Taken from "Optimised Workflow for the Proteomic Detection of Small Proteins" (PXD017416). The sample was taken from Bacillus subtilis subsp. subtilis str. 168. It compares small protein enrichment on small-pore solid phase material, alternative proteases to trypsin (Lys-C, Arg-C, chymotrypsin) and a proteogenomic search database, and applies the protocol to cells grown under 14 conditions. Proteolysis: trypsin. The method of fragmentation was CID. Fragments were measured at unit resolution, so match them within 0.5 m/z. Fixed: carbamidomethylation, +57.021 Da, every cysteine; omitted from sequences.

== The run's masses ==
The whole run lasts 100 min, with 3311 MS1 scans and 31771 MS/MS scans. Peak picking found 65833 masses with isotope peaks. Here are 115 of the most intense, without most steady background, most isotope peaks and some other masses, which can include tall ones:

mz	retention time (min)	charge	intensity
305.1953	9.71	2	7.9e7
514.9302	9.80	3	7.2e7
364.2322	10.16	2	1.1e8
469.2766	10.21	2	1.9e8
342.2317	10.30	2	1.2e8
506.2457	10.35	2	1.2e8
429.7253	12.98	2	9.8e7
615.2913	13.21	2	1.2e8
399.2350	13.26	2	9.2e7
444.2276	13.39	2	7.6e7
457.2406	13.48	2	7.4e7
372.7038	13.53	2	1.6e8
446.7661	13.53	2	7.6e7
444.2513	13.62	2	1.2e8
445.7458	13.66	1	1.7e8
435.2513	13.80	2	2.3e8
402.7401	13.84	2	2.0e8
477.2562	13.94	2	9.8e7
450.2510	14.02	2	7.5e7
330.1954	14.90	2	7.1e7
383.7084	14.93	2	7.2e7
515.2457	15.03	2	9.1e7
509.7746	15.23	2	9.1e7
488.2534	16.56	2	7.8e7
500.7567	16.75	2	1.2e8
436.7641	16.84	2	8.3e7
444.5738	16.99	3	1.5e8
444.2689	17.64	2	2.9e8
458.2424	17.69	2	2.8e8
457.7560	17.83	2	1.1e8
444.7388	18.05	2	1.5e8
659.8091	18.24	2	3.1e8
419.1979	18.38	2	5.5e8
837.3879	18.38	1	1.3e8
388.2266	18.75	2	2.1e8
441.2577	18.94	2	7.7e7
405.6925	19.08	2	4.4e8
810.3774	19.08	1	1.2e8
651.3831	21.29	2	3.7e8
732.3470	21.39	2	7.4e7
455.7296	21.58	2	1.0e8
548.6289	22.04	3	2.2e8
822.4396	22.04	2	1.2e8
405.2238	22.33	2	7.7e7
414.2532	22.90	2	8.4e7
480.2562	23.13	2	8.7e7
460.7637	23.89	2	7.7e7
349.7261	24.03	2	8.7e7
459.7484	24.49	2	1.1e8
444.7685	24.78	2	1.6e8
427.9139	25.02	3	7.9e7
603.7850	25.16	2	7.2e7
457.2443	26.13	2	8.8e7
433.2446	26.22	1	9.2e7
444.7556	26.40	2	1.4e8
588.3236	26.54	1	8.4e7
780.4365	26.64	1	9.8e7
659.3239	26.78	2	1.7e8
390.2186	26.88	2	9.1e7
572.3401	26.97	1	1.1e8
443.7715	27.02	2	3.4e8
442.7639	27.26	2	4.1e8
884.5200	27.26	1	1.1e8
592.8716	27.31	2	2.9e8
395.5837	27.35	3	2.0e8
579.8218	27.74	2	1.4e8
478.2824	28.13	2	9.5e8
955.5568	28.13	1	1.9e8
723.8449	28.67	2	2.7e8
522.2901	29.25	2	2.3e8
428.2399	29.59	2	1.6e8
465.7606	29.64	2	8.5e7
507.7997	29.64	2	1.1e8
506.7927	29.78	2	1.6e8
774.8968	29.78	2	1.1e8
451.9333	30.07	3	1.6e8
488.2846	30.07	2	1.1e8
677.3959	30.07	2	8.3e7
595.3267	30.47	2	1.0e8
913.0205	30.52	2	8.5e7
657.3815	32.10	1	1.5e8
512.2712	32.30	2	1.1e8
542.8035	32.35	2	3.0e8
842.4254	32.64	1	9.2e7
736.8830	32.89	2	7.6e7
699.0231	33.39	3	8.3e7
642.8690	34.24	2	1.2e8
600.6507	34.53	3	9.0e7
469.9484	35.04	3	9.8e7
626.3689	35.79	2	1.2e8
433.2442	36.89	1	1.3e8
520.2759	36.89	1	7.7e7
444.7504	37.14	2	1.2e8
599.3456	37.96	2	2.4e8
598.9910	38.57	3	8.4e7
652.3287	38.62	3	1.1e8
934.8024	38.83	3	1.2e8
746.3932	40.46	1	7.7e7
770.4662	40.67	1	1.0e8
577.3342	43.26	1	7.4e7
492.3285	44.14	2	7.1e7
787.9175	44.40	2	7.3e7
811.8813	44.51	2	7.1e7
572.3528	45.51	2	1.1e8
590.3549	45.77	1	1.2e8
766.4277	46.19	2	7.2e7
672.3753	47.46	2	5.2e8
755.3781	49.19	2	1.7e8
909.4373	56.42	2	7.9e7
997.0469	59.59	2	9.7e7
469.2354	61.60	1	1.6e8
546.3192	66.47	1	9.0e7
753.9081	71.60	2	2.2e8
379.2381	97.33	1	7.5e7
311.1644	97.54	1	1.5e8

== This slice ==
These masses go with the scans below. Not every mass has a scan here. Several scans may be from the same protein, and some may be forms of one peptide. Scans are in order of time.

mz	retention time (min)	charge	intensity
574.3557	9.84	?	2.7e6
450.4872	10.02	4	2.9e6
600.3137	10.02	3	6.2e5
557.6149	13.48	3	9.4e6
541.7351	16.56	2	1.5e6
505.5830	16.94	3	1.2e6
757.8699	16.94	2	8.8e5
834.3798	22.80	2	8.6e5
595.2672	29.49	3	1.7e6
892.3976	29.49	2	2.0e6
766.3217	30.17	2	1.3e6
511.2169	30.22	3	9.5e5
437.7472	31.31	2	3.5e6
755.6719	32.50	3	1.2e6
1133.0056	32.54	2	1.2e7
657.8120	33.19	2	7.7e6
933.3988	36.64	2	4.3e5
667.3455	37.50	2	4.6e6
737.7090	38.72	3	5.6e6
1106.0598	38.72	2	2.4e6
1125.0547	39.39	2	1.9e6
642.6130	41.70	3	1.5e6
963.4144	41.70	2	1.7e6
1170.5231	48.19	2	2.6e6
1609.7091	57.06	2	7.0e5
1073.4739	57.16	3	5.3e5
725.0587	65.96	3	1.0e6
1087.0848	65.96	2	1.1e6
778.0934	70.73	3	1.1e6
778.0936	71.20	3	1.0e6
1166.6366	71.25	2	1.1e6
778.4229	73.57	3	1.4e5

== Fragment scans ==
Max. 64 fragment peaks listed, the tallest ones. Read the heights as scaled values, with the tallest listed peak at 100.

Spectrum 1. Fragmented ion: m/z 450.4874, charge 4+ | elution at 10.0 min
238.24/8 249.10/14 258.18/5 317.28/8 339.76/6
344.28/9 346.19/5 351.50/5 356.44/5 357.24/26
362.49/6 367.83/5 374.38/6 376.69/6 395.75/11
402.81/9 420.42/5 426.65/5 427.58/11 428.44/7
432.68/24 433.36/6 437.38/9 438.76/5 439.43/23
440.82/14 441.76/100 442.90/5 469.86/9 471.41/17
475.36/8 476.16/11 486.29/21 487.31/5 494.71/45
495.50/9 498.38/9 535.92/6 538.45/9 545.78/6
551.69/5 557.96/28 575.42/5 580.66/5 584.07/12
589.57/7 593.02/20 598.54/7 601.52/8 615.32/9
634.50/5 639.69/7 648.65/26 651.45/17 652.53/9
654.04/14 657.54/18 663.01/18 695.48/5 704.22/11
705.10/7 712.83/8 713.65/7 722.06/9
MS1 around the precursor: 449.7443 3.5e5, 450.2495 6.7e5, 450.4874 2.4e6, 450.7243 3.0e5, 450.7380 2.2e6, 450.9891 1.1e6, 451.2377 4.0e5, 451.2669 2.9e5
Best match: RTVEENEHISETVKK
Est. probability: 99%
From: Stress response protein YsnF (ysnF, P94560)
Peak identities: 357.24 b3 | 374.38 y3 | 395.75 y10^3 | 402.81 y7^2 | 471.41 y8^2 | 475.36 y4 | 486.29 b4 | 487.31 b4 isotope | 498.38 b8^2 | 535.92 y9^2 | 593.02 y10^2 | 615.32 b5 | 657.54 y11^2 | 663.01 b11^2 | 722.06 y12^2

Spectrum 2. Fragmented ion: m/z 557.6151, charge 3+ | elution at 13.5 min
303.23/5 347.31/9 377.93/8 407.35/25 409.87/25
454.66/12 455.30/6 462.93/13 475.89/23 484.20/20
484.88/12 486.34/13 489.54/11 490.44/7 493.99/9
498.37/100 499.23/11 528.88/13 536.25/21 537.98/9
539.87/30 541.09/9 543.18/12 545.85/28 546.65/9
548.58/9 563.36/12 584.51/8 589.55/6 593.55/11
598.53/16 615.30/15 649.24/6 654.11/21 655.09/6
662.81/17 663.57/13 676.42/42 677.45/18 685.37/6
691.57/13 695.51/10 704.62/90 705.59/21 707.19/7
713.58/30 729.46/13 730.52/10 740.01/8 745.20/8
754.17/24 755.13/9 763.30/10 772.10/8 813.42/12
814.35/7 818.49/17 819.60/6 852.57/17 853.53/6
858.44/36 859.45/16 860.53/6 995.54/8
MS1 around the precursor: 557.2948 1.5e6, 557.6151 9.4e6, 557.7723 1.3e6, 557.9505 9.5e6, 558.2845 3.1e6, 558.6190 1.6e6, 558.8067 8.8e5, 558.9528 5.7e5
Against scan 1, the neutral mass is about 128.10 Da lighter. Shared peaks include scan 1's b4, b5, b8^2 and b11^2. Moved by the same mass, divided by the ion's charge: that scan's y4 to 347.31 (y3 here), y8^2 to 407.35 (y7^2 here), y10^2 to 528.88 (y9^2 here), y11^2 to 593.55 (y10^2 here).
Best match: RTVEENEHISETVK
Est. probability: 99%
From: Stress response protein YsnF (ysnF, P94560)
Peak identities: 347.31 y3 | 407.35 y7^2 | 486.34 b4 | 498.37 b8^2 | 528.88 y9^2 | 545.85 b9-H2O^2 | 563.36 y5 | 584.51 y10-H2O^2 | 593.55 y10^2 | 598.53 b10^2 | 615.30 b5 | 662.81 b11^2 | 676.42 y6 | 677.45 y6 isotope | 704.62 b12-H2O^2 | 713.58 b12^2 | 729.46 b6 | 813.42 y7 | 814.35 y7 isotope | 858.44 b7 | 859.45 b7 isotope | 995.54 b8

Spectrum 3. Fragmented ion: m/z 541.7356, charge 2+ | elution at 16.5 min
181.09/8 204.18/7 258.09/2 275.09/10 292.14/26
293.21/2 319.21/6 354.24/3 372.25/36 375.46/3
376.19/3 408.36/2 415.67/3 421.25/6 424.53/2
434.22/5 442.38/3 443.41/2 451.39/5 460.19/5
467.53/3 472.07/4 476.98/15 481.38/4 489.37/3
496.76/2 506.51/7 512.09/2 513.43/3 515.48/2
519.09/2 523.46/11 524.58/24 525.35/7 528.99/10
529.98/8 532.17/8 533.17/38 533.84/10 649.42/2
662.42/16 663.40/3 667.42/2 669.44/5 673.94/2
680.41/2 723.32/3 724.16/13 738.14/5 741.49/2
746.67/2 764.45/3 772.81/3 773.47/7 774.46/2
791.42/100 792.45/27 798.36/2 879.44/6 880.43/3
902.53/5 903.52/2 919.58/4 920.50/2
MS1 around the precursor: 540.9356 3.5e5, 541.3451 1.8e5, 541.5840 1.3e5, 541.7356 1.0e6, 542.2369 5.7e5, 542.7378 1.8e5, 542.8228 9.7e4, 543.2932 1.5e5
Best match: YQEDLDDGK
Est. probability: 99%
From: Stress response protein YsnF (ysnF, P94560)
Peak identities: 204.18 y2 | 275.09 b2-NH3 | 292.14 b2 | 319.21 y3 | 421.25 b3 | 434.22 y4 | 533.17 parent-H2O^2 | 649.42 b5 | 662.42 y6 | 663.40 y6 isotope | 764.45 b6 | 773.47 y7-H2O | 791.42 y7 | 792.45 y7 isotope | 879.44 b7 | 880.43 b7 isotope | 902.53 y8-NH3 | 903.52 y8-NH3 isotope

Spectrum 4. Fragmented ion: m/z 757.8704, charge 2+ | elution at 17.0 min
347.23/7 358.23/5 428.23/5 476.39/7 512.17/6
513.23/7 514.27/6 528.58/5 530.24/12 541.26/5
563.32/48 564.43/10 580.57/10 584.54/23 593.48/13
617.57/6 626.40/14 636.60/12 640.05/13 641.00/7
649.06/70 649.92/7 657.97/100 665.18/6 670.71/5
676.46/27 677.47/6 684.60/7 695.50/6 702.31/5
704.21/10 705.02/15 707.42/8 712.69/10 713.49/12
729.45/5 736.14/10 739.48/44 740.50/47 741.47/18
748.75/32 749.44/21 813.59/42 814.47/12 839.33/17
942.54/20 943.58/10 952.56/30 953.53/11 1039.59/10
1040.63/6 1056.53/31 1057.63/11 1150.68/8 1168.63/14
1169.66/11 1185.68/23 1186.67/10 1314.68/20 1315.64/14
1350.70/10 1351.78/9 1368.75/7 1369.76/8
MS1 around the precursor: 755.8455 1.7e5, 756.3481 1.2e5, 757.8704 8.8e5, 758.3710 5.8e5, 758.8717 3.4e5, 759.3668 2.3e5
Against scan 2, this peptide measures about 156.10 Da lighter. The peaks in common include that scan's y3, y5, y6, y7 and y10^2. Shifted by that mass: scan 2's b7 to 702.31 (b6 here), b8 to 839.33 (b7 here).
Best match: TVEENEHISETVK
Est. probability: 99%
From: Stress response protein YsnF (ysnF, P94560)
Peak identities: 347.23 y3 | 476.39 y4 | 563.32 y5 | 564.43 y5 isotope | 593.48 y10^2 | 649.06 y11-H2O^2 | 657.97 y11^2 | 676.46 y6 | 677.47 y6 isotope | 702.31 b6 | 707.42 y12^2 | 748.75 parent-H2O^2 | 813.59 y7 | 814.47 y7 isotope | 839.33 b7 | 942.54 y8 | 943.58 y8 isotope | 952.56 b8 | 953.53 b8 isotope | 1039.59 b9 | 1040.63 b9 isotope | 1056.53 y9 | 1057.63 y9 isotope | 1150.68 b10-H2O | 1168.63 b10 | 1169.66 b10 isotope | 1185.68 y10 | 1186.67 y10 isotope | 1314.68 y11 | 1315.64 y11 isotope | 1350.70 b12-H2O | 1351.78 b12-H2O isotope | 1368.75 b12 | 1369.76 b12 isotope

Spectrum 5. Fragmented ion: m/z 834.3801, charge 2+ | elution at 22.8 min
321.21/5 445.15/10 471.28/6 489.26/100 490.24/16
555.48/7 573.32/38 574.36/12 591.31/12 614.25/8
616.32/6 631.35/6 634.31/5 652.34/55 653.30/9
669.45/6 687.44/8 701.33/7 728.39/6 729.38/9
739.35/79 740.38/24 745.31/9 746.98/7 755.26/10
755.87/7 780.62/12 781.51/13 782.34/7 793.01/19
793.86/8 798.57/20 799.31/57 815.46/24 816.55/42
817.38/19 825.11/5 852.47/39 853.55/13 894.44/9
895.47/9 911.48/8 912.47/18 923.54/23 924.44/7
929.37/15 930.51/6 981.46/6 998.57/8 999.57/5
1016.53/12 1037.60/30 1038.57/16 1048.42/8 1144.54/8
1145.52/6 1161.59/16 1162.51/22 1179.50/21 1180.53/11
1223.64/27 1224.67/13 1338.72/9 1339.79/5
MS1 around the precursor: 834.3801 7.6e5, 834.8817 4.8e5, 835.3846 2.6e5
Best match: ASGNDGENALSYPASSK
Est. probability: 99%
From: Cell wall-associated protease (wprA, P54423)
Peak identities: 321.21 y3 | 445.15 b5 | 471.28 y5-H2O | 489.26 y5 | 490.24 y5 isotope | 614.25 b7-NH3 | 631.35 b7 | 634.31 y6-H2O | 652.34 y6 | 653.30 y6 isotope | 728.39 b8-NH3 | 739.35 y7 | 740.38 y7 isotope | 745.31 b8 | 799.31 b9-NH3 or y16^2 | 852.47 y8 | 853.55 y8 isotope | 911.48 b10-H2O | 912.47 b10-NH3 | 923.54 y9 | 924.44 y9 isotope | 929.37 b10 | 930.51 b10 isotope | 998.57 b11-H2O | 999.57 b11-H2O isotope | 1016.53 b11 | 1037.60 y10 | 1038.57 y10 isotope | 1161.59 b12-H2O | 1162.51 b12-NH3 | 1179.50 b12 | 1180.53 b12 isotope | 1223.64 y12 | 1224.67 y12 isotope | 1338.72 y13 | 1339.79 y13 isotope

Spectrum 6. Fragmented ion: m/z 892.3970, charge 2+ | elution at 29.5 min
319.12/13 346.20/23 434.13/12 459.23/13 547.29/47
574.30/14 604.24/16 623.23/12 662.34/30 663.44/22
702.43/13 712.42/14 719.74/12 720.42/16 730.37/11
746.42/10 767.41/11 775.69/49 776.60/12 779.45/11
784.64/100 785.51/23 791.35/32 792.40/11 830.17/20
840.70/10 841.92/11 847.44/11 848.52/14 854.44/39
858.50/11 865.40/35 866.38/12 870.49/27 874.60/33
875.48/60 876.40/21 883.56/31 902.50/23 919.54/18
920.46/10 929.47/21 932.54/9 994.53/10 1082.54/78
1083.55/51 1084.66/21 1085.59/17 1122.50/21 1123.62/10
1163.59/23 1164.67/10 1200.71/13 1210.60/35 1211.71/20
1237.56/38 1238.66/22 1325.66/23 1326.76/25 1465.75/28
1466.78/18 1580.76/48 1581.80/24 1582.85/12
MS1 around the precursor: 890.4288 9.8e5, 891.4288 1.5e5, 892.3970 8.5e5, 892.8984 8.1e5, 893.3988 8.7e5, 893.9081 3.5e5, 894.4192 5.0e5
Compared with scan 3, the neutral mass is about 701.32 Da heavier. Shared peaks include that scan's y3, y4, y6 and y7. Shifted by that mass: that scan's b3 to 1122.50 (b9 here), b6 to 1465.75 (b12 here), b7 to 1580.76 (b13 here).
Best match: TDEIDKYQEDLDDGK
Est. probability: 99%
From: Stress response protein YsnF (ysnF, P94560)
Peak identities: 319.12 y3 | 346.20 b3 | 434.13 y4 | 459.23 b4 | 547.29 y5 | 574.30 b5 | 662.34 y6 | 702.43 b6 | 784.64 y13^2 | 791.35 y7 | 792.40 y7 isotope | 841.92 y14^2 | 847.44 b7-H2O | 865.40 b7 | 866.38 b7 isotope | 883.56 parent-H2O^2 | 919.54 y8 | 920.46 y8 isotope | 1082.54 y9 | 1083.55 y9 isotope | 1122.50 b9 | 1123.62 b9 isotope | 1210.60 y10 | 1211.71 y10 isotope | 1237.56 b10 | 1238.66 b10 isotope | 1325.66 y11 | 1465.75 b12 | 1466.78 b12 isotope | 1580.76 b13 | 1581.80 b13 isotope

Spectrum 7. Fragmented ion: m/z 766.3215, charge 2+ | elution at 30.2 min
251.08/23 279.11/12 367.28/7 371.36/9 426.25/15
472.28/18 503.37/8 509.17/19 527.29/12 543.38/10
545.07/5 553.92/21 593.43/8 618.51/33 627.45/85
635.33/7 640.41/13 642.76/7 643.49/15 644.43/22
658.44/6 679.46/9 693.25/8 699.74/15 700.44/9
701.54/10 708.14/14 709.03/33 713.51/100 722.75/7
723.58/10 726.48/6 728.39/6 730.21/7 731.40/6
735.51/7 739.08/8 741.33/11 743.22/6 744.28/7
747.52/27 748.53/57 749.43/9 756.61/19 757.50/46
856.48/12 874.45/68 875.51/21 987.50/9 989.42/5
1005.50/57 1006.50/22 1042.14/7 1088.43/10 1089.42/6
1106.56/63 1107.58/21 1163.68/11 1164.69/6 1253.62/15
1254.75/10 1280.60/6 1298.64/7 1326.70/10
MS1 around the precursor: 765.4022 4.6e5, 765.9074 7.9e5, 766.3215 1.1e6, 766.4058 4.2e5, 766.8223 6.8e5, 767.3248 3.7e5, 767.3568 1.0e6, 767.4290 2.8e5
Best match: DYFTMDDTATHSK
Est. probability: 99%
From: Stress response protein YsnF (ysnF, P94560)
Peak identities: 251.08 a2 | 279.11 b2 | 371.36 y3 | 426.25 b3 | 472.28 y4 | 503.37 y9^2 | 509.17 b4-H2O | 527.29 b4 | 543.38 y5 | 553.92 y10^2 | 618.51 y11-H2O^2 | 627.45 y11^2 | 640.41 b5-H2O | 644.43 y6 | 658.44 b5 | 709.03 y12^2 | 741.33 y7-H2O | 757.50 parent-H2O^2 | 856.48 y8-H2O | 874.45 y8 | 875.51 y8 isotope | 987.50 y9-H2O | 989.42 b8 | 1005.50 y9 | 1006.50 y9 isotope | 1106.56 y10 | 1107.58 y10 isotope | 1253.62 y11 | 1254.75 y11 isotope | 1280.60 b11-H2O | 1298.64 b11

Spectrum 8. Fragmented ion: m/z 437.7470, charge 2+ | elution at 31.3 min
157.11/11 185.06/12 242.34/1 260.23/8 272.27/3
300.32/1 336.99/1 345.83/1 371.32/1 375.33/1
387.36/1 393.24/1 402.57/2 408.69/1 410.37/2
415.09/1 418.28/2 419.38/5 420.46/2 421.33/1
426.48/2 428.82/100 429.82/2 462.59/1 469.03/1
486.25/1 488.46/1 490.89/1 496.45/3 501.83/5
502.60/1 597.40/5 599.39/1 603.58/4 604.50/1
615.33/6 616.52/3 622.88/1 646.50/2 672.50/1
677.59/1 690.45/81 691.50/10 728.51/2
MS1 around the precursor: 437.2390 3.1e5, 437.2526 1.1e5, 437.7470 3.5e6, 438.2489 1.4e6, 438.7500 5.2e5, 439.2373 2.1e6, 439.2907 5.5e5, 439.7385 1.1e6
Best match: ALSDLDIK
Est. probability: 99%
From: Stress response protein YsnF (ysnF, P94560)
Peak identities: 157.11 a2 | 185.06 b2 | 260.23 y2 | 272.27 b3 | 428.82 parent-H2O^2 | 597.40 b6-H2O | 603.58 y5 | 604.50 y5 isotope | 615.33 b6 | 616.52 b6 isotope | 690.45 y6 | 691.50 y6 isotope

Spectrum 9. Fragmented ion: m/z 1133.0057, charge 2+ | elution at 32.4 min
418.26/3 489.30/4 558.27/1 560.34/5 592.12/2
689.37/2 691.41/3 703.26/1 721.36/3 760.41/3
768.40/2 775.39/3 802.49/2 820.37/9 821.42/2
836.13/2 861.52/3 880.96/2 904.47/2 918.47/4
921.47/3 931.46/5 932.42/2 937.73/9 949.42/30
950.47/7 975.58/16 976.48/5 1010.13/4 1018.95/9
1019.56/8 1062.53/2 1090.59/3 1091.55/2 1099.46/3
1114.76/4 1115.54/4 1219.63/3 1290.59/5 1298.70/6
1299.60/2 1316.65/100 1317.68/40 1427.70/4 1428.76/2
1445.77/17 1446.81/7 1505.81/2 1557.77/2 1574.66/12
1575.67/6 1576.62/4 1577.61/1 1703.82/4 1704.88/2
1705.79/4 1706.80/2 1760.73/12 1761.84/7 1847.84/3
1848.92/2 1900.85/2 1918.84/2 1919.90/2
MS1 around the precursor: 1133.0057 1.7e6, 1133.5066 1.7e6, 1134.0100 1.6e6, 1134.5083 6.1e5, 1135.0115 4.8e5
Best match: VEYLGEEEPEDGGTAEAAAEAK
Est. probability: 99%
From: Cell wall-associated protease (wprA, P54423)
Peak identities: 418.26 y4 | 489.30 y5 | 560.34 y6 | 689.37 y7 | 691.41 b6 | 760.41 y8 | 820.37 b7 | 821.42 b7 isotope | 861.52 y9 | 918.47 y10 | 921.47 a8 | 931.46 b8-H2O | 937.73 y19^2 | 949.42 b8 | 950.47 b8 isotope | 975.58 y11 | 976.48 y11 isotope | 1010.13 y20-H2O^2 | 1018.95 y20^2 | 1090.59 y12 | 1091.55 y12 isotope | 1219.63 y13 | 1290.59 b11 | 1298.70 y14-H2O | 1316.65 y14 | 1317.68 y14 isotope | 1427.70 y15-H2O | 1428.76 y15-H2O isotope | 1445.77 y15 | 1446.81 y15 isotope | 1574.66 y16 | 1575.67 y16 isotope | 1703.82 y17 | 1704.88 y17 isotope | 1705.79 b16 | 1706.80 b16 isotope | 1760.73 y18 | 1761.84 y18 isotope | 1847.84 b18 | 1848.92 b18 isotope | 1900.85 b19-H2O | 1918.84 b19 | 1919.90 b19 isotope

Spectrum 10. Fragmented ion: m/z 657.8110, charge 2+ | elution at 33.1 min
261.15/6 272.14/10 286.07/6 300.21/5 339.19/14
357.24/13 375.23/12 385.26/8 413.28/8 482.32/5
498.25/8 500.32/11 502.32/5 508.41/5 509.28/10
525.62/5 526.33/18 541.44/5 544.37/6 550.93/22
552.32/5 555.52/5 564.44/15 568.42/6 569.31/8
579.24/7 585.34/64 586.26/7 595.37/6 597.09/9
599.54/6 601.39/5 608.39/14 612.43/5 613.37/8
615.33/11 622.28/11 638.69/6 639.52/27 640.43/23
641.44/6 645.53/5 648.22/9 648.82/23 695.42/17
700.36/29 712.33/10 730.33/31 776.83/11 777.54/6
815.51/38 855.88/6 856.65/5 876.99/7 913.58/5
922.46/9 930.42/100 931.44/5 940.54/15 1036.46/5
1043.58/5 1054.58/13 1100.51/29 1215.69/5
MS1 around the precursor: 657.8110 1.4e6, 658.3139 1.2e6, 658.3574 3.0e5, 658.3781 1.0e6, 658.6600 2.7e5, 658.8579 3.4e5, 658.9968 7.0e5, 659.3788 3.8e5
Best match: VDGLDDDPLNNK
Est. probability: 99%
From: Stress response protein YsnF (ysnF, P94560)
Peak identities: 261.15 y2 | 272.14 b3 | 357.24 a4 or y3-H2O | 375.23 y3 | 385.26 b4 | 482.32 b5-H2O | 500.32 b5 | 550.93 y10^2 | 568.42 y5-NH3 | 585.34 y5 | 586.26 y5 isotope | 608.39 y11^2 | 615.33 b6 | 648.82 parent-H2O^2 | 700.36 y6 | 712.33 b7-H2O | 730.33 b7 | 815.51 y7 | 922.46 b9-H2O | 930.42 y8 | 931.44 y8 isotope | 940.54 b9 | 1036.46 b10-H2O | 1043.58 y9 | 1054.58 b10 | 1100.51 y10 | 1215.69 y11

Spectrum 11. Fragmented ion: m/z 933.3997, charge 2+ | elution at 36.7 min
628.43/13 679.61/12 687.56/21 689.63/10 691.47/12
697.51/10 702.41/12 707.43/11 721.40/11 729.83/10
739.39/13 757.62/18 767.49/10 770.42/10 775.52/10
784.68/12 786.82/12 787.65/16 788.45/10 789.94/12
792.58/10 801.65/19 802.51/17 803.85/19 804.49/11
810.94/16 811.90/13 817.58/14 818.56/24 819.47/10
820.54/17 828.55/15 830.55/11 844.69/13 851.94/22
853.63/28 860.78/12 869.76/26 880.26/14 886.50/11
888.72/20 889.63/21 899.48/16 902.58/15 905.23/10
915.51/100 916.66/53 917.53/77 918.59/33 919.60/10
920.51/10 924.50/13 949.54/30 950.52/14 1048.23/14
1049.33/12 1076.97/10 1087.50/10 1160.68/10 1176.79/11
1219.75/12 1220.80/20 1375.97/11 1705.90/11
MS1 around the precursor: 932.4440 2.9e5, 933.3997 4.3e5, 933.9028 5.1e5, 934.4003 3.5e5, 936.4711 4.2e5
Relative to scan 9, the neutral mass is about 399.21 Da lighter. Shared peaks include that scan's b8 and b16. Moved by the same mass: scan 9's y14 to 917.53 (y10 here).
Best match: VEYLGEEEPEDGGTAEAA
Est. probability: 60%
From: Cell wall-associated protease (wprA, P54423), if the peptide is right
Peak identities: 691.47 b6 or y8 | 792.58 a7 | 820.54 b7 or y9 | 899.48 y10-H2O | 917.53 y10 | 918.59 y10 isotope | 924.50 parent-H2O^2 | 949.54 b8 | 950.52 b8 isotope | 1705.90 b16

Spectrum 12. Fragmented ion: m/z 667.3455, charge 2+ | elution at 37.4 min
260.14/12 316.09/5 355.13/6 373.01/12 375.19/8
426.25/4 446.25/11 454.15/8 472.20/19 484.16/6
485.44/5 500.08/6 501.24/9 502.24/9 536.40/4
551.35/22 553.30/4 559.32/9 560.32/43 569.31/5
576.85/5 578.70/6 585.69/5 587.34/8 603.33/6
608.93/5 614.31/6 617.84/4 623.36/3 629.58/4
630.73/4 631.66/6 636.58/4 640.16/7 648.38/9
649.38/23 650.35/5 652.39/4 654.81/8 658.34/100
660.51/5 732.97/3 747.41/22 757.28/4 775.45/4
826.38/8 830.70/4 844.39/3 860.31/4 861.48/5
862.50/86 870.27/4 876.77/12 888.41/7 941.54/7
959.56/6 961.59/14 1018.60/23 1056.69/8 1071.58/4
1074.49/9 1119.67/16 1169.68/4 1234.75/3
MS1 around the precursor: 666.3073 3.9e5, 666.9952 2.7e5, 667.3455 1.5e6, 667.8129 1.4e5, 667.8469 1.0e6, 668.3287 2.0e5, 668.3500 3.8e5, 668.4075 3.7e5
Best match: VDTGVDSTLADLK
Est. probability: 99%
From: Cell wall-associated protease (wprA, P54423)
Peak identities: 260.14 y2 | 316.09 b3 | 355.13 b4-H2O | 373.01 b4 | 375.19 y3 | 446.25 y4 | 454.15 b5-H2O | 472.20 b5 | 551.35 y11-H2O^2 | 559.32 y5 | 560.32 y11^2 | 569.31 b6-H2O | 587.34 b6 | 617.84 y12^2 | 658.34 parent-H2O^2 | 660.51 y6 | 747.41 y7 | 757.28 b8-H2O | 775.45 b8 | 844.39 y8-H2O | 862.50 y8 | 888.41 b9 | 941.54 b10-H2O | 959.56 b10 | 961.59 y9 | 1018.60 y10 | 1074.49 b11 | 1119.67 y11 | 1169.68 b12-H2O

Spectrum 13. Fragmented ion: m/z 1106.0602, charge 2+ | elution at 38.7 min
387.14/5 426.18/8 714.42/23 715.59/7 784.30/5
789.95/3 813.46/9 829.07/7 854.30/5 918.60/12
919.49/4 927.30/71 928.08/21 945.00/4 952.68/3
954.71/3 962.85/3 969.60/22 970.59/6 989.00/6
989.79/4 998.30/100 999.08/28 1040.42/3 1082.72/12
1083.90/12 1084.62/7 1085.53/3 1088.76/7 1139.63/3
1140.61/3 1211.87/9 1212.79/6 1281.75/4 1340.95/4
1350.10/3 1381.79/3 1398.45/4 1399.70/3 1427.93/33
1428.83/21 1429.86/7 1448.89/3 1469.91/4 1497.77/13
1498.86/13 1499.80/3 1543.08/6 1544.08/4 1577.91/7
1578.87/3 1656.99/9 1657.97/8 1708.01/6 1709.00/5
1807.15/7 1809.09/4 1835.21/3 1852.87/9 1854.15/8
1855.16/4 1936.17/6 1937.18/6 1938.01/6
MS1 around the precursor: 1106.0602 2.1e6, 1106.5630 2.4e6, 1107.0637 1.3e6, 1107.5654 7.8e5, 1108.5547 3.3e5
Best match: TDAAPVNDSEEIRVPIVEEK
Est. probability: 99%
From: Stress response protein YsnF (ysnF, P94560)
Peak identities: 387.14 y3-H2O | 714.42 y6 | 715.59 y6 isotope | 784.30 b8 | 813.46 y7 | 829.07 y14^2 | 854.30 b9-NH3 | 927.30 y16^2 | 952.68 y8-NH3 | 962.85 y17^2 | 969.60 y8 | 970.59 y8 isotope | 998.30 y18^2 | 1082.72 y9 | 1211.87 y10 | 1212.79 y10 isotope | 1340.95 y11 | 1381.79 b13-NH3 | 1427.93 y12 | 1428.83 y12 isotope | 1497.77 b14 | 1498.86 b14 isotope | 1577.91 b15-NH3 | 1578.87 b15-NH3 isotope | 1656.99 y14 | 1657.97 y14 isotope | 1708.01 b16 | 1709.00 b16 isotope | 1807.15 b17 | 1852.87 y16 | 1936.17 b18 | 1937.18 b18 isotope

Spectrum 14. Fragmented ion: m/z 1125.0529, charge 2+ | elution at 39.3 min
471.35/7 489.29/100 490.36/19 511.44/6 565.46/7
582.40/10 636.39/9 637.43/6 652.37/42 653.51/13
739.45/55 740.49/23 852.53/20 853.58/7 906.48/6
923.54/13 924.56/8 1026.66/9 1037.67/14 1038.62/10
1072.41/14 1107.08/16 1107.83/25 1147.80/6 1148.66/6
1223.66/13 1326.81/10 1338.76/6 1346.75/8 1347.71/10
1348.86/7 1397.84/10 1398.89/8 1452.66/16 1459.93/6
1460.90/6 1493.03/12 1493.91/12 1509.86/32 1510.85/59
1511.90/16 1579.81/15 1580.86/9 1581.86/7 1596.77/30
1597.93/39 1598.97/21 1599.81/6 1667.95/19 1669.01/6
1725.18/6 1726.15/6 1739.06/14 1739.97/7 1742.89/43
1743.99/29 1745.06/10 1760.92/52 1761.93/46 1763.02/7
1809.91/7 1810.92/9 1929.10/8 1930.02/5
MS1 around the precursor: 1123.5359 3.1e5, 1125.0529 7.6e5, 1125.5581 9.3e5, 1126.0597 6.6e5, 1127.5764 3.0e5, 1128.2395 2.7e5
Relative to scan 5, the neutral mass is about 581.35 Da heavier. Recurring here: that scan's y5, y6, y7, y8, y9, y10, y12 and y13. Shifted by that mass: that scan's b5 to 1026.66 (b11 here), b8 to 1326.81 (b14 here), b10 to 1510.85 (b16 here), b11 to 1597.93 (b17 here), b12 to 1760.92 (b18 here).
Best match: NVLIAAASGNDGENALSYPASSK
Est. probability: 99%
From: Cell wall-associated protease (wprA, P54423)
Peak identities: 471.35 y5-H2O | 489.29 y5 | 490.36 y5 isotope | 511.44 b5 | 565.46 b6-NH3 | 582.40 b6 | 636.39 b7-NH3 | 652.37 y6 | 653.51 b7 | 739.45 y7 | 740.49 b8 | 852.53 y8 | 853.58 y8 isotope | 906.48 y9-NH3 | 923.54 y9 | 924.56 y9 isotope | 1026.66 b11 | 1037.67 y10 | 1038.62 y10 isotope | 1148.66 y11-H2O | 1223.66 y12 | 1326.81 b14 | 1338.76 y13 | 1397.84 b15 | 1398.89 b15 isotope | 1452.66 y14 | 1509.86 y15 | 1510.85 b16 | 1511.90 b16 isotope | 1579.81 b17-H2O or y16-NH3 | 1596.77 y16 | 1597.93 b17 | 1598.97 b17 isotope | 1667.95 y17 | 1669.01 y17 isotope | 1739.06 y18 | 1739.97 y18 isotope | 1742.89 b18-H2O | 1743.99 b18-H2O isotope | 1760.92 b18 | 1761.93 b18 isotope | 1809.91 y19 | 1810.92 y19 isotope | 1929.10 b20 | 1930.02 b20 isotope

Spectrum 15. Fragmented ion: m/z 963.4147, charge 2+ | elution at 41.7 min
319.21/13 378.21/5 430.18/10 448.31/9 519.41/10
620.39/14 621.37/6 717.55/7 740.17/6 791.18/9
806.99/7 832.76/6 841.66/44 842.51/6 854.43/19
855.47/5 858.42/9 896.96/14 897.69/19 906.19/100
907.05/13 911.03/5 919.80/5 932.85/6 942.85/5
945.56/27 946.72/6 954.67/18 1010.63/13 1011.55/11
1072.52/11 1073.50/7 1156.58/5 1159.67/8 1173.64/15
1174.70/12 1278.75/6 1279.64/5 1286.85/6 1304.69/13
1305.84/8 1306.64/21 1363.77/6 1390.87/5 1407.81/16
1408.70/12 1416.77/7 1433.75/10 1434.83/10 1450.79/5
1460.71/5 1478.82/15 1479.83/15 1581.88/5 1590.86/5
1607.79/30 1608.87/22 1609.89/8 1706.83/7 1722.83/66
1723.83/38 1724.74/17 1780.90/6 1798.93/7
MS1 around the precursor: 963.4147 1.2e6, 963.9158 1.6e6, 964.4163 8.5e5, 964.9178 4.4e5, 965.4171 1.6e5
Best match: DETFEMYRSFTAEDGK
Est. probability: 99%
From: Cell wall-associated protease (wprA, P54423)
Peak identities: 319.21 y3 | 448.31 y4 | 519.41 y5 | 620.39 y6 | 621.37 y6 isotope | 717.55 y12^2 | 791.18 y13^2 | 841.66 y14^2 | 854.43 y8 | 855.47 y8 isotope | 896.96 y15-H2O^2 | 906.19 y15^2 | 954.67 parent-H2O^2 | 1010.63 y9 | 1072.52 b8 | 1073.50 b8 isotope | 1156.58 y10-NH3 | 1159.67 b9 | 1173.64 y10 | 1174.70 y10 isotope | 1304.69 y11 | 1305.84 y11 isotope | 1306.64 b10 | 1407.81 b11 | 1408.70 b11 isotope | 1416.77 y12-NH3 | 1433.75 y12 | 1434.83 y12 isotope | 1450.79 a12 | 1460.71 b12-H2O | 1478.82 b12 | 1479.83 b12 isotope | 1590.86 b13-NH3 | 1607.79 b13 | 1608.87 b13 isotope | 1722.83 b14 | 1723.83 b14 isotope

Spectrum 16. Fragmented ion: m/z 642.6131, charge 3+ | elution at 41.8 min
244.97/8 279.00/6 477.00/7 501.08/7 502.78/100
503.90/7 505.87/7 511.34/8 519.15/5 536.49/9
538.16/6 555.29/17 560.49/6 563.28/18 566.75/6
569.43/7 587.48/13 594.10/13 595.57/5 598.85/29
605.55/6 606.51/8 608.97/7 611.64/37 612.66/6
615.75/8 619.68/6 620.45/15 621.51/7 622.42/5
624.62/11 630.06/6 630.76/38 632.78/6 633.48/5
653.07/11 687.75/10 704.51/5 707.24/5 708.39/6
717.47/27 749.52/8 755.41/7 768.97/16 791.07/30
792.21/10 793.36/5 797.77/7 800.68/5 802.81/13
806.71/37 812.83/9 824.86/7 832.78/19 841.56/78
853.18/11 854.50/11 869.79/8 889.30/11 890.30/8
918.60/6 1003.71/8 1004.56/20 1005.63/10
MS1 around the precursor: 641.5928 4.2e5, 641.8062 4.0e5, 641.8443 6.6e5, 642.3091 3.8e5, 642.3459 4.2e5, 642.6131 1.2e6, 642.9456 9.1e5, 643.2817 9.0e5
Same neutral mass as scan 15, in a different charge state and at about the same time. Shared peaks include that scan's y5, y6, y8, y12^2, y13^2 and y14^2.
Best match: DETFEMYRSFTAEDGK
Est. probability: 99%
From: Cell wall-associated protease (wprA, P54423)
Peak identities: 244.97 b2 | 505.87 y9^2 | 519.15 y5 | 587.48 y10^2 | 620.45 y6 | 621.51 y6 isotope | 653.07 y11^2 | 704.51 b11^2 | 717.47 y12^2 | 791.07 y13^2 | 841.56 y14^2 | 854.50 y8

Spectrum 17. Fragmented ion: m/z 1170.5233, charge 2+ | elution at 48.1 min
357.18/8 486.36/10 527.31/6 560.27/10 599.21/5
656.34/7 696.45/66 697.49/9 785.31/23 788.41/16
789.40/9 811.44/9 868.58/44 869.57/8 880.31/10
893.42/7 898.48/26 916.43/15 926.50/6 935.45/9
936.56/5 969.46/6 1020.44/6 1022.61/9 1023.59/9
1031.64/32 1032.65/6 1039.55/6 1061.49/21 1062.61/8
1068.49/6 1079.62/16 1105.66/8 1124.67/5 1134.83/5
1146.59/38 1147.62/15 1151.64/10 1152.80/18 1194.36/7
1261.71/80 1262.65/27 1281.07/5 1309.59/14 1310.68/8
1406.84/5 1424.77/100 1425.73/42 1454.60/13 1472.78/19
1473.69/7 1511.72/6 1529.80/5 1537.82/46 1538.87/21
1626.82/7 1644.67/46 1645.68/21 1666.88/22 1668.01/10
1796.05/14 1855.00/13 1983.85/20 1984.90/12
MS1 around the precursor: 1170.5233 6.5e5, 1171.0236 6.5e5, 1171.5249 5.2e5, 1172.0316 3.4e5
Best match: SVDGGEEELYDDYGDPIEIPK
Est. probability: 99%
From: Cell wall-associated protease (wprA, P54423)
Peak identities: 357.18 y3 | 486.36 y4 | 527.31 b6-H2O | 656.34 b7-H2O | 696.45 y6 | 697.49 y6 isotope | 785.31 b8-H2O | 811.44 y7 | 868.58 y8 | 869.57 y8 isotope | 898.48 b9-H2O | 916.43 b9 | 1031.64 y9 | 1032.65 y9 isotope | 1061.49 b10-H2O | 1062.61 b10-H2O isotope | 1068.49 y19-H2O^2 | 1079.62 b10 | 1146.59 y10 | 1147.62 y10 isotope | 1261.71 y11 | 1262.65 y11 isotope | 1309.59 b12 | 1310.68 b12 isotope | 1406.84 y12-H2O | 1424.77 y12 | 1425.73 y12 isotope | 1454.60 b13-H2O | 1472.78 b13 | 1473.69 b13 isotope | 1511.72 b14-H2O | 1529.80 b14 | 1537.82 y13 | 1538.87 y13 isotope | 1626.82 b15-H2O | 1644.67 b15 | 1645.68 b15 isotope | 1666.88 y14 | 1668.01 y14 isotope | 1796.05 y15 | 1983.85 b18 | 1984.90 b18 isotope

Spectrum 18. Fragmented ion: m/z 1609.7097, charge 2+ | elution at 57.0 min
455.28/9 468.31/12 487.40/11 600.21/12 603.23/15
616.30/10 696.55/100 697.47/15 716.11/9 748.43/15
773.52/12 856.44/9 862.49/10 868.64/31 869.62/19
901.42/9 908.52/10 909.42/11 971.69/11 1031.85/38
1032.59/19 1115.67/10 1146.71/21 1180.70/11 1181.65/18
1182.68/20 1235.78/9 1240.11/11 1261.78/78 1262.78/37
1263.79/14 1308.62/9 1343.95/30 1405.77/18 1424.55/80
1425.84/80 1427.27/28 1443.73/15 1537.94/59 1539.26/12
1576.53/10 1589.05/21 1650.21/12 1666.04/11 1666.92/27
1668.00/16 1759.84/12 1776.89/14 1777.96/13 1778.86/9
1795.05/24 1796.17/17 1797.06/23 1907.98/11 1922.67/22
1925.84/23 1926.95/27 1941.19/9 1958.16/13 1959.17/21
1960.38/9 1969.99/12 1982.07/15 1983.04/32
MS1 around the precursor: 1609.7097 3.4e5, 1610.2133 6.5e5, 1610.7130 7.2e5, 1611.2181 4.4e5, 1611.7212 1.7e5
Relative to scan 17, this peptide measures about 878.37 Da heavier. Shared peaks include that scan's y6, y8, y9, y10, y11, y13 and y14.
Best match: TADDISFESVDGGEEELYDDYGDPIEIPK
Est. probability: 90%
From: Cell wall-associated protease (wprA, P54423)
Peak identities: 696.55 y6 | 697.47 y6 isotope | 868.64 y8 | 869.62 y8 isotope | 1031.85 y9 | 1146.71 y10 | 1180.70 b11 | 1261.78 y11 | 1262.78 y11 isotope | 1405.77 b14-H2O | 1537.94 y13 | 1666.92 y14 | 1668.00 y14 isotope | 1776.89 b17-H2O | 1907.98 y16-NH3 | 1982.07 y17

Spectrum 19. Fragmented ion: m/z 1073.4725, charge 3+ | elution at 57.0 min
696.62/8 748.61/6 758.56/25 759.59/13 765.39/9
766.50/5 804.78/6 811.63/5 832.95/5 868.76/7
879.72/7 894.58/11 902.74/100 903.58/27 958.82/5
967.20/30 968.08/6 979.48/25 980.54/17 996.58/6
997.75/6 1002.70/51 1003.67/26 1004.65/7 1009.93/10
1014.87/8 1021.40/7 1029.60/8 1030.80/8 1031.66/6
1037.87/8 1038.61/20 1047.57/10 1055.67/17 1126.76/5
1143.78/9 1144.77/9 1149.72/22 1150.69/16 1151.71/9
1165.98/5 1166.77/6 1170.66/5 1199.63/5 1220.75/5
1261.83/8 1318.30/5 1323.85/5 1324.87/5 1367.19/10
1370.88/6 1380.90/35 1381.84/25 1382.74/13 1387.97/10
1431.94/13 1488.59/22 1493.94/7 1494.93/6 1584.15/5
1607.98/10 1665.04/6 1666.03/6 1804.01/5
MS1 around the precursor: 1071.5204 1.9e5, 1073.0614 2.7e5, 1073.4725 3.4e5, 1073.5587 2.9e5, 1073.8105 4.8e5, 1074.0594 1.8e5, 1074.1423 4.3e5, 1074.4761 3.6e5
Best match: TADDISFESVDGGEEELYDDYGDPIEIPK
Est. probability: 90%
From: Cell wall-associated protease (wprA, P54423)
Peak identities: 696.62 y6 | 811.63 y7 | 979.48 b18^2 | 1047.57 b10-H2O | 1170.66 y21^2 | 1367.19 b25^2 | 1431.94 b26^2 | 1488.59 b27^2

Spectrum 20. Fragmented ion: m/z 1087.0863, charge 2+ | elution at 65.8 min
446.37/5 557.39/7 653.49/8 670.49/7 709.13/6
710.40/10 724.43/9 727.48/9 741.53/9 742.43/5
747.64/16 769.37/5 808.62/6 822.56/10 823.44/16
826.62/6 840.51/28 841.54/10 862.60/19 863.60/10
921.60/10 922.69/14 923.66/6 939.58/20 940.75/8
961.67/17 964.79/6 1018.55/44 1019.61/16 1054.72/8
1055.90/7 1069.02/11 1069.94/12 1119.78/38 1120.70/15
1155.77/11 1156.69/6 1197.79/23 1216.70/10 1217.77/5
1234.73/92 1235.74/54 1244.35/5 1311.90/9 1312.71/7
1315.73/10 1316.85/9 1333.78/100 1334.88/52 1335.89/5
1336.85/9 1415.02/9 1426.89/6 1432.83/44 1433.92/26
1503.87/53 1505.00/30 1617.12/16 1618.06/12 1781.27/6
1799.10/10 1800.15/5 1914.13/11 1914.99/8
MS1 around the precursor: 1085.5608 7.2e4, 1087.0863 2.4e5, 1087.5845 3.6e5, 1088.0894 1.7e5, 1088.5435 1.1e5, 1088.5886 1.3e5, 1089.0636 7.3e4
Relative to scan 12, the neutral mass is about 839.48 Da heavier. Shared peaks include scan 12's y4, y7, y8, y9, y10 and y11. Moved by the same mass: scan 12's b3 to 1155.77 (b11 here), b5 to 1311.90 (b13 here), b6 to 1426.89 (b14 here), b10 to 1799.10 (b18 here), b11 to 1914.13 (b19 here).
Best match: LNDTLIAVVDTGVDSTLADLK
Est. probability: 99%
From: Cell wall-associated protease (wprA, P54423)
Peak identities: 446.37 y4 | 557.39 b5 | 653.49 b6-NH3 | 670.49 b6 | 724.43 b7-NH3 | 741.53 b7 | 742.43 b7 isotope | 747.64 y7 | 822.56 b8-H2O | 823.44 b8-NH3 | 840.51 b8 | 841.54 b8 isotope | 862.60 y8 | 863.60 y8 isotope | 921.60 b9-H2O | 922.69 b9-NH3 | 923.66 b9-NH3 isotope | 939.58 b9 | 940.75 b9 isotope | 961.67 y9 | 964.79 y19-H2O^2 | 1018.55 y10 | 1019.61 y10 isotope | 1054.72 b10 | 1055.90 b10 isotope | 1119.78 y11 | 1120.70 y11 isotope | 1155.77 b11 | 1156.69 b11 isotope | 1216.70 y12-H2O | 1234.73 y12 | 1235.74 y12 isotope | 1311.90 b13 | 1312.71 b13 isotope | 1315.73 y13-H2O | 1316.85 y13-H2O isotope | 1333.78 y13 | 1334.88 y13 isotope | 1426.89 b14 | 1432.83 y14 | 1433.92 y14 isotope | 1503.87 y15 | 1505.00 y15 isotope | 1617.12 y16 | 1618.06 y16 isotope | 1799.10 b18 | 1800.15 b18 isotope | 1914.13 b19 | 1914.99 b19 isotope

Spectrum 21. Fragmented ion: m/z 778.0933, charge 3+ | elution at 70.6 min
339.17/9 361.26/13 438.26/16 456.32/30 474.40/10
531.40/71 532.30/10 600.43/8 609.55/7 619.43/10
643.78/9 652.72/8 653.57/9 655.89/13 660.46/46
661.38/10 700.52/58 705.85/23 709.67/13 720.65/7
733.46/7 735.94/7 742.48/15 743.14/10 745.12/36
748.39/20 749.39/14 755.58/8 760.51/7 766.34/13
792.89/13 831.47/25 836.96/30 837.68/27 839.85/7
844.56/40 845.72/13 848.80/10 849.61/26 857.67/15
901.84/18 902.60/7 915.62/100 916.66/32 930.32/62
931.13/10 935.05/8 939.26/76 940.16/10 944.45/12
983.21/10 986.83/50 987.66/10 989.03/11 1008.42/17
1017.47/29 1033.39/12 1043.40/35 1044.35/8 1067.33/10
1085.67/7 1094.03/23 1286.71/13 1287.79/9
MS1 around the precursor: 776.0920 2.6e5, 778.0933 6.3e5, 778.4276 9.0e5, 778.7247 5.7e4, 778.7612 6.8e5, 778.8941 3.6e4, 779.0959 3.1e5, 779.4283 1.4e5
Best match: SIVGVYETPQETIAAIEGLLTK
Est. probability: 99%
From: Stress response protein YsnF (ysnF, P94560)
Peak identities: 339.17 b4-H2O | 361.26 y3 | 438.26 b5-H2O | 456.32 b5 | 474.40 y4 | 531.40 y5 | 532.30 y5 isotope | 619.43 b6 | 660.46 y6 | 661.38 y6 isotope | 700.52 b13-H2O^2 | 709.67 b13^2 | 733.46 y14-H2O^2 | 735.94 b14-H2O^2 | 742.48 y14^2 | 745.12 b14^2 | 748.39 b7 | 755.58 y7-H2O | 792.89 y15^2 | 831.47 b8-H2O | 836.96 b16^2 | 844.56 y8 | 845.72 y8 isotope | 849.61 b8 | 857.67 y16^2 | 901.84 b17^2 | 915.62 y9 | 916.66 y9 isotope | 930.32 b18^2 | 939.26 y17^2 | 986.83 b19^2 | 1043.40 b20^2 | 1286.71 b12-H2O | 1287.79 b12-H2O isotope

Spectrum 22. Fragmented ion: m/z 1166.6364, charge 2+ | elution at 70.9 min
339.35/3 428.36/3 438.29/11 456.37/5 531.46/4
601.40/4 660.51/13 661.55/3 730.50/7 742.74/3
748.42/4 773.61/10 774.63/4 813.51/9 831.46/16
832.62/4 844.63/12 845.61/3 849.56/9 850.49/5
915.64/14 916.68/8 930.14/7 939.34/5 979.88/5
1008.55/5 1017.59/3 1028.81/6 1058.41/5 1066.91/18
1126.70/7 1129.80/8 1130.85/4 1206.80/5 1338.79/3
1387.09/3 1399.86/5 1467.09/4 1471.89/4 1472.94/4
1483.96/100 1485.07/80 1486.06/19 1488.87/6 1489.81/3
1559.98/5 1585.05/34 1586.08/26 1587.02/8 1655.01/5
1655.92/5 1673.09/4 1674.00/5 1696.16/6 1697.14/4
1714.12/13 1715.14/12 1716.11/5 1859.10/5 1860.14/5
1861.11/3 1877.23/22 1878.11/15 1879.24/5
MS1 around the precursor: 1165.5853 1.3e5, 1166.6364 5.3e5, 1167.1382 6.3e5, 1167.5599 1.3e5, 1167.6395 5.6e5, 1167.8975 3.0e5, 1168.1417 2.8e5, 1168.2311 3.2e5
The same neutral mass as scan 21, at another charge and at about the same time. Recurring here: scan 21's b7, b8, y5, y6, y8, y9, y14^2 and y17^2.
Best match: SIVGVYETPQETIAAIEGLLTK
Est. probability: 99%
From: Stress response protein YsnF (ysnF, P94560)
Peak identities: 339.35 b4-H2O | 428.36 a5 | 438.29 b5-H2O | 456.37 b5 | 531.46 y5 | 601.40 b6-H2O | 660.51 y6 | 661.55 y6 isotope | 730.50 b7-H2O | 742.74 y14^2 | 748.42 b7 | 773.61 y7 | 774.63 y7 isotope | 831.46 b8-H2O | 832.62 b8-H2O isotope | 844.63 y8 | 845.61 y8 isotope | 849.56 b8 | 850.49 b8 isotope | 915.64 y9 | 916.68 y9 isotope | 939.34 y17^2 | 1028.81 y10 | 1066.91 y20^2 | 1129.80 y11 | 1130.85 y11 isotope | 1399.86 b13-H2O | 1471.89 b14-NH3 | 1472.94 b14-NH3 isotope | 1483.96 y14 | 1485.07 y14 isotope | 1488.87 b14 | 1489.81 b14 isotope | 1559.98 b15 | 1585.05 y15 | 1586.08 y15 isotope | 1655.01 b16-H2O | 1673.09 b16 | 1674.00 b16 isotope | 1696.16 y16-H2O | 1697.14 y16-H2O isotope | 1714.12 y16 | 1715.14 y16 isotope | 1877.23 y17 | 1878.11 y17 isotope

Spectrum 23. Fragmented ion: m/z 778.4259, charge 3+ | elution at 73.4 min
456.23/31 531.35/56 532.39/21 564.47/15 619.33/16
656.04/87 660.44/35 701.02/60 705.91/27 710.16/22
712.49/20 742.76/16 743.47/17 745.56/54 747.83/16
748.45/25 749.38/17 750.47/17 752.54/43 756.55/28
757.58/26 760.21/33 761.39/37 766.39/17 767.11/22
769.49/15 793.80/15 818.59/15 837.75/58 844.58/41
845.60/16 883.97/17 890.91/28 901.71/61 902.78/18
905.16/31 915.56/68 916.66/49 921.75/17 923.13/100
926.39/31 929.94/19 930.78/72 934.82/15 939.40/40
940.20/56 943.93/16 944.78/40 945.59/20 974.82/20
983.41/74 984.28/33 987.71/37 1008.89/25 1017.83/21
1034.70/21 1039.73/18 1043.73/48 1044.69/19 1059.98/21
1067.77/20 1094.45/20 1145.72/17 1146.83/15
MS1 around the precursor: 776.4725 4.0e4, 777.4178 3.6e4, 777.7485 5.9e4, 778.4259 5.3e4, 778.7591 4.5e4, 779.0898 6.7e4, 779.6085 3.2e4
Relative to scan 22, this peptide measures about 1.00 Da heavier. Recurring here: that scan's b5, b7, y5, y6, y8, y9 and y17^2.
Best match: SIVGVYETPQ[Deamidated]ETIAAIEGLLTK
Est. probability: 75%
Runners-up: SIVGVYETPQETIAAIEGLLTK picked at isotope +1 (prob. 10%)
The 1 Da shift has two readings: isotope or deamidation.
From: Stress response protein YsnF (ysnF, P94560)
Peak identities (first sequence): 456.23 b5 | 531.35 y5 | 532.39 y5 isotope | 619.33 b6 | 660.44 y6 | 701.02 b13-H2O^2 | 710.16 b13^2 | 745.56 b14^2 | 748.45 b7 | 793.80 y15^2 | 837.75 b16^2 | 844.58 y8 | 845.60 y8 isotope | 915.56 y9 | 916.66 y9 isotope | 939.40 y17^2 | 1017.83 y19^2 | 1034.70 b20-H2O^2 | 1043.73 b20^2

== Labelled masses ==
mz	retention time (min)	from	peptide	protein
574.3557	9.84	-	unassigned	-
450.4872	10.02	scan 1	RTVEENEHISETVKK	ysnF
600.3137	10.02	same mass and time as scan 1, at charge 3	RTVEENEHISETVKK	ysnF
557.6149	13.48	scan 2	RTVEENEHISETVK	ysnF
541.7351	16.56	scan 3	YQEDLDDGK	ysnF
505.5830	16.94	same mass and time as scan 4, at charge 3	TVEENEHISETVK	ysnF
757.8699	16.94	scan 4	TVEENEHISETVK	ysnF
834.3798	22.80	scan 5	ASGNDGENALSYPASSK	wprA
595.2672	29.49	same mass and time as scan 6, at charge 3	TDEIDKYQEDLDDGK	ysnF
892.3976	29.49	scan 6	TDEIDKYQEDLDDGK	ysnF
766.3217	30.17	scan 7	DYFTMDDTATHSK	ysnF
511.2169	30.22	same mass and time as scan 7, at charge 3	DYFTMDDTATHSK	ysnF
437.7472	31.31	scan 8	ALSDLDIK	ysnF
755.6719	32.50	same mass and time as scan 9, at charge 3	VEYLGEEEPEDGGTAEAAAEAK	wprA
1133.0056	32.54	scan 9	VEYLGEEEPEDGGTAEAAAEAK	wprA
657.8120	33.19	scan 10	VDGLDDDPLNNK	ysnF
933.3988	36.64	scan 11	VEYLGEEEPEDGGTAEAA (uncertain)	wprA, if the peptide is right
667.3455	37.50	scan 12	VDTGVDSTLADLK	wprA
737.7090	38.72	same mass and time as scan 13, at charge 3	TDAAPVNDSEEIRVPIVEEK	ysnF
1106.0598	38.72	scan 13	TDAAPVNDSEEIRVPIVEEK	ysnF
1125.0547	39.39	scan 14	NVLIAAASGNDGENALSYPASSK	wprA
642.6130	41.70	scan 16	DETFEMYRSFTAEDGK	wprA
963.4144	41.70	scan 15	DETFEMYRSFTAEDGK	wprA
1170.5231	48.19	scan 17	SVDGGEEELYDDYGDPIEIPK	wprA
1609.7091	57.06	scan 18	TADDISFESVDGGEEELYDDYGDPIEIPK	wprA
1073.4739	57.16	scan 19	TADDISFESVDGGEEELYDDYGDPIEIPK	wprA
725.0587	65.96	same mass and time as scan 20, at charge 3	LNDTLIAVVDTGVDSTLADLK	wprA
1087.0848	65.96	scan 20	LNDTLIAVVDTGVDSTLADLK	wprA
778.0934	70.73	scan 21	SIVGVYETPQETIAAIEGLLTK	ysnF
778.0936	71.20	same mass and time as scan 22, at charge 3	SIVGVYETPQETIAAIEGLLTK	ysnF
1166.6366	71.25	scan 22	SIVGVYETPQETIAAIEGLLTK	ysnF
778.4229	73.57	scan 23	SIVGVYETPQ[Deamidated]ETIAAIEGLLTK (uncertain)	ysnF

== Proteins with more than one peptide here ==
- Scans 1, 2, 3, 4, 6, 7, 8, 10, 13, 21, 22 and 23: 10 peptides of Stress response protein YsnF (ysnF, P94560). These scans cover residues 3-24, 71-106, 200-219, 237-251 and 262-273 of its 273 residues.
- Scans 5, 9, 12, 14, 15, 16, 17, 18, 19 and 20: 8 peptides of Cell wall-associated protease (wprA, P54423). These scans cover residues 99-114, 131-152, 453-473, 579-601 and 682-710 of its 894 residues. Scan 11 may belong here too.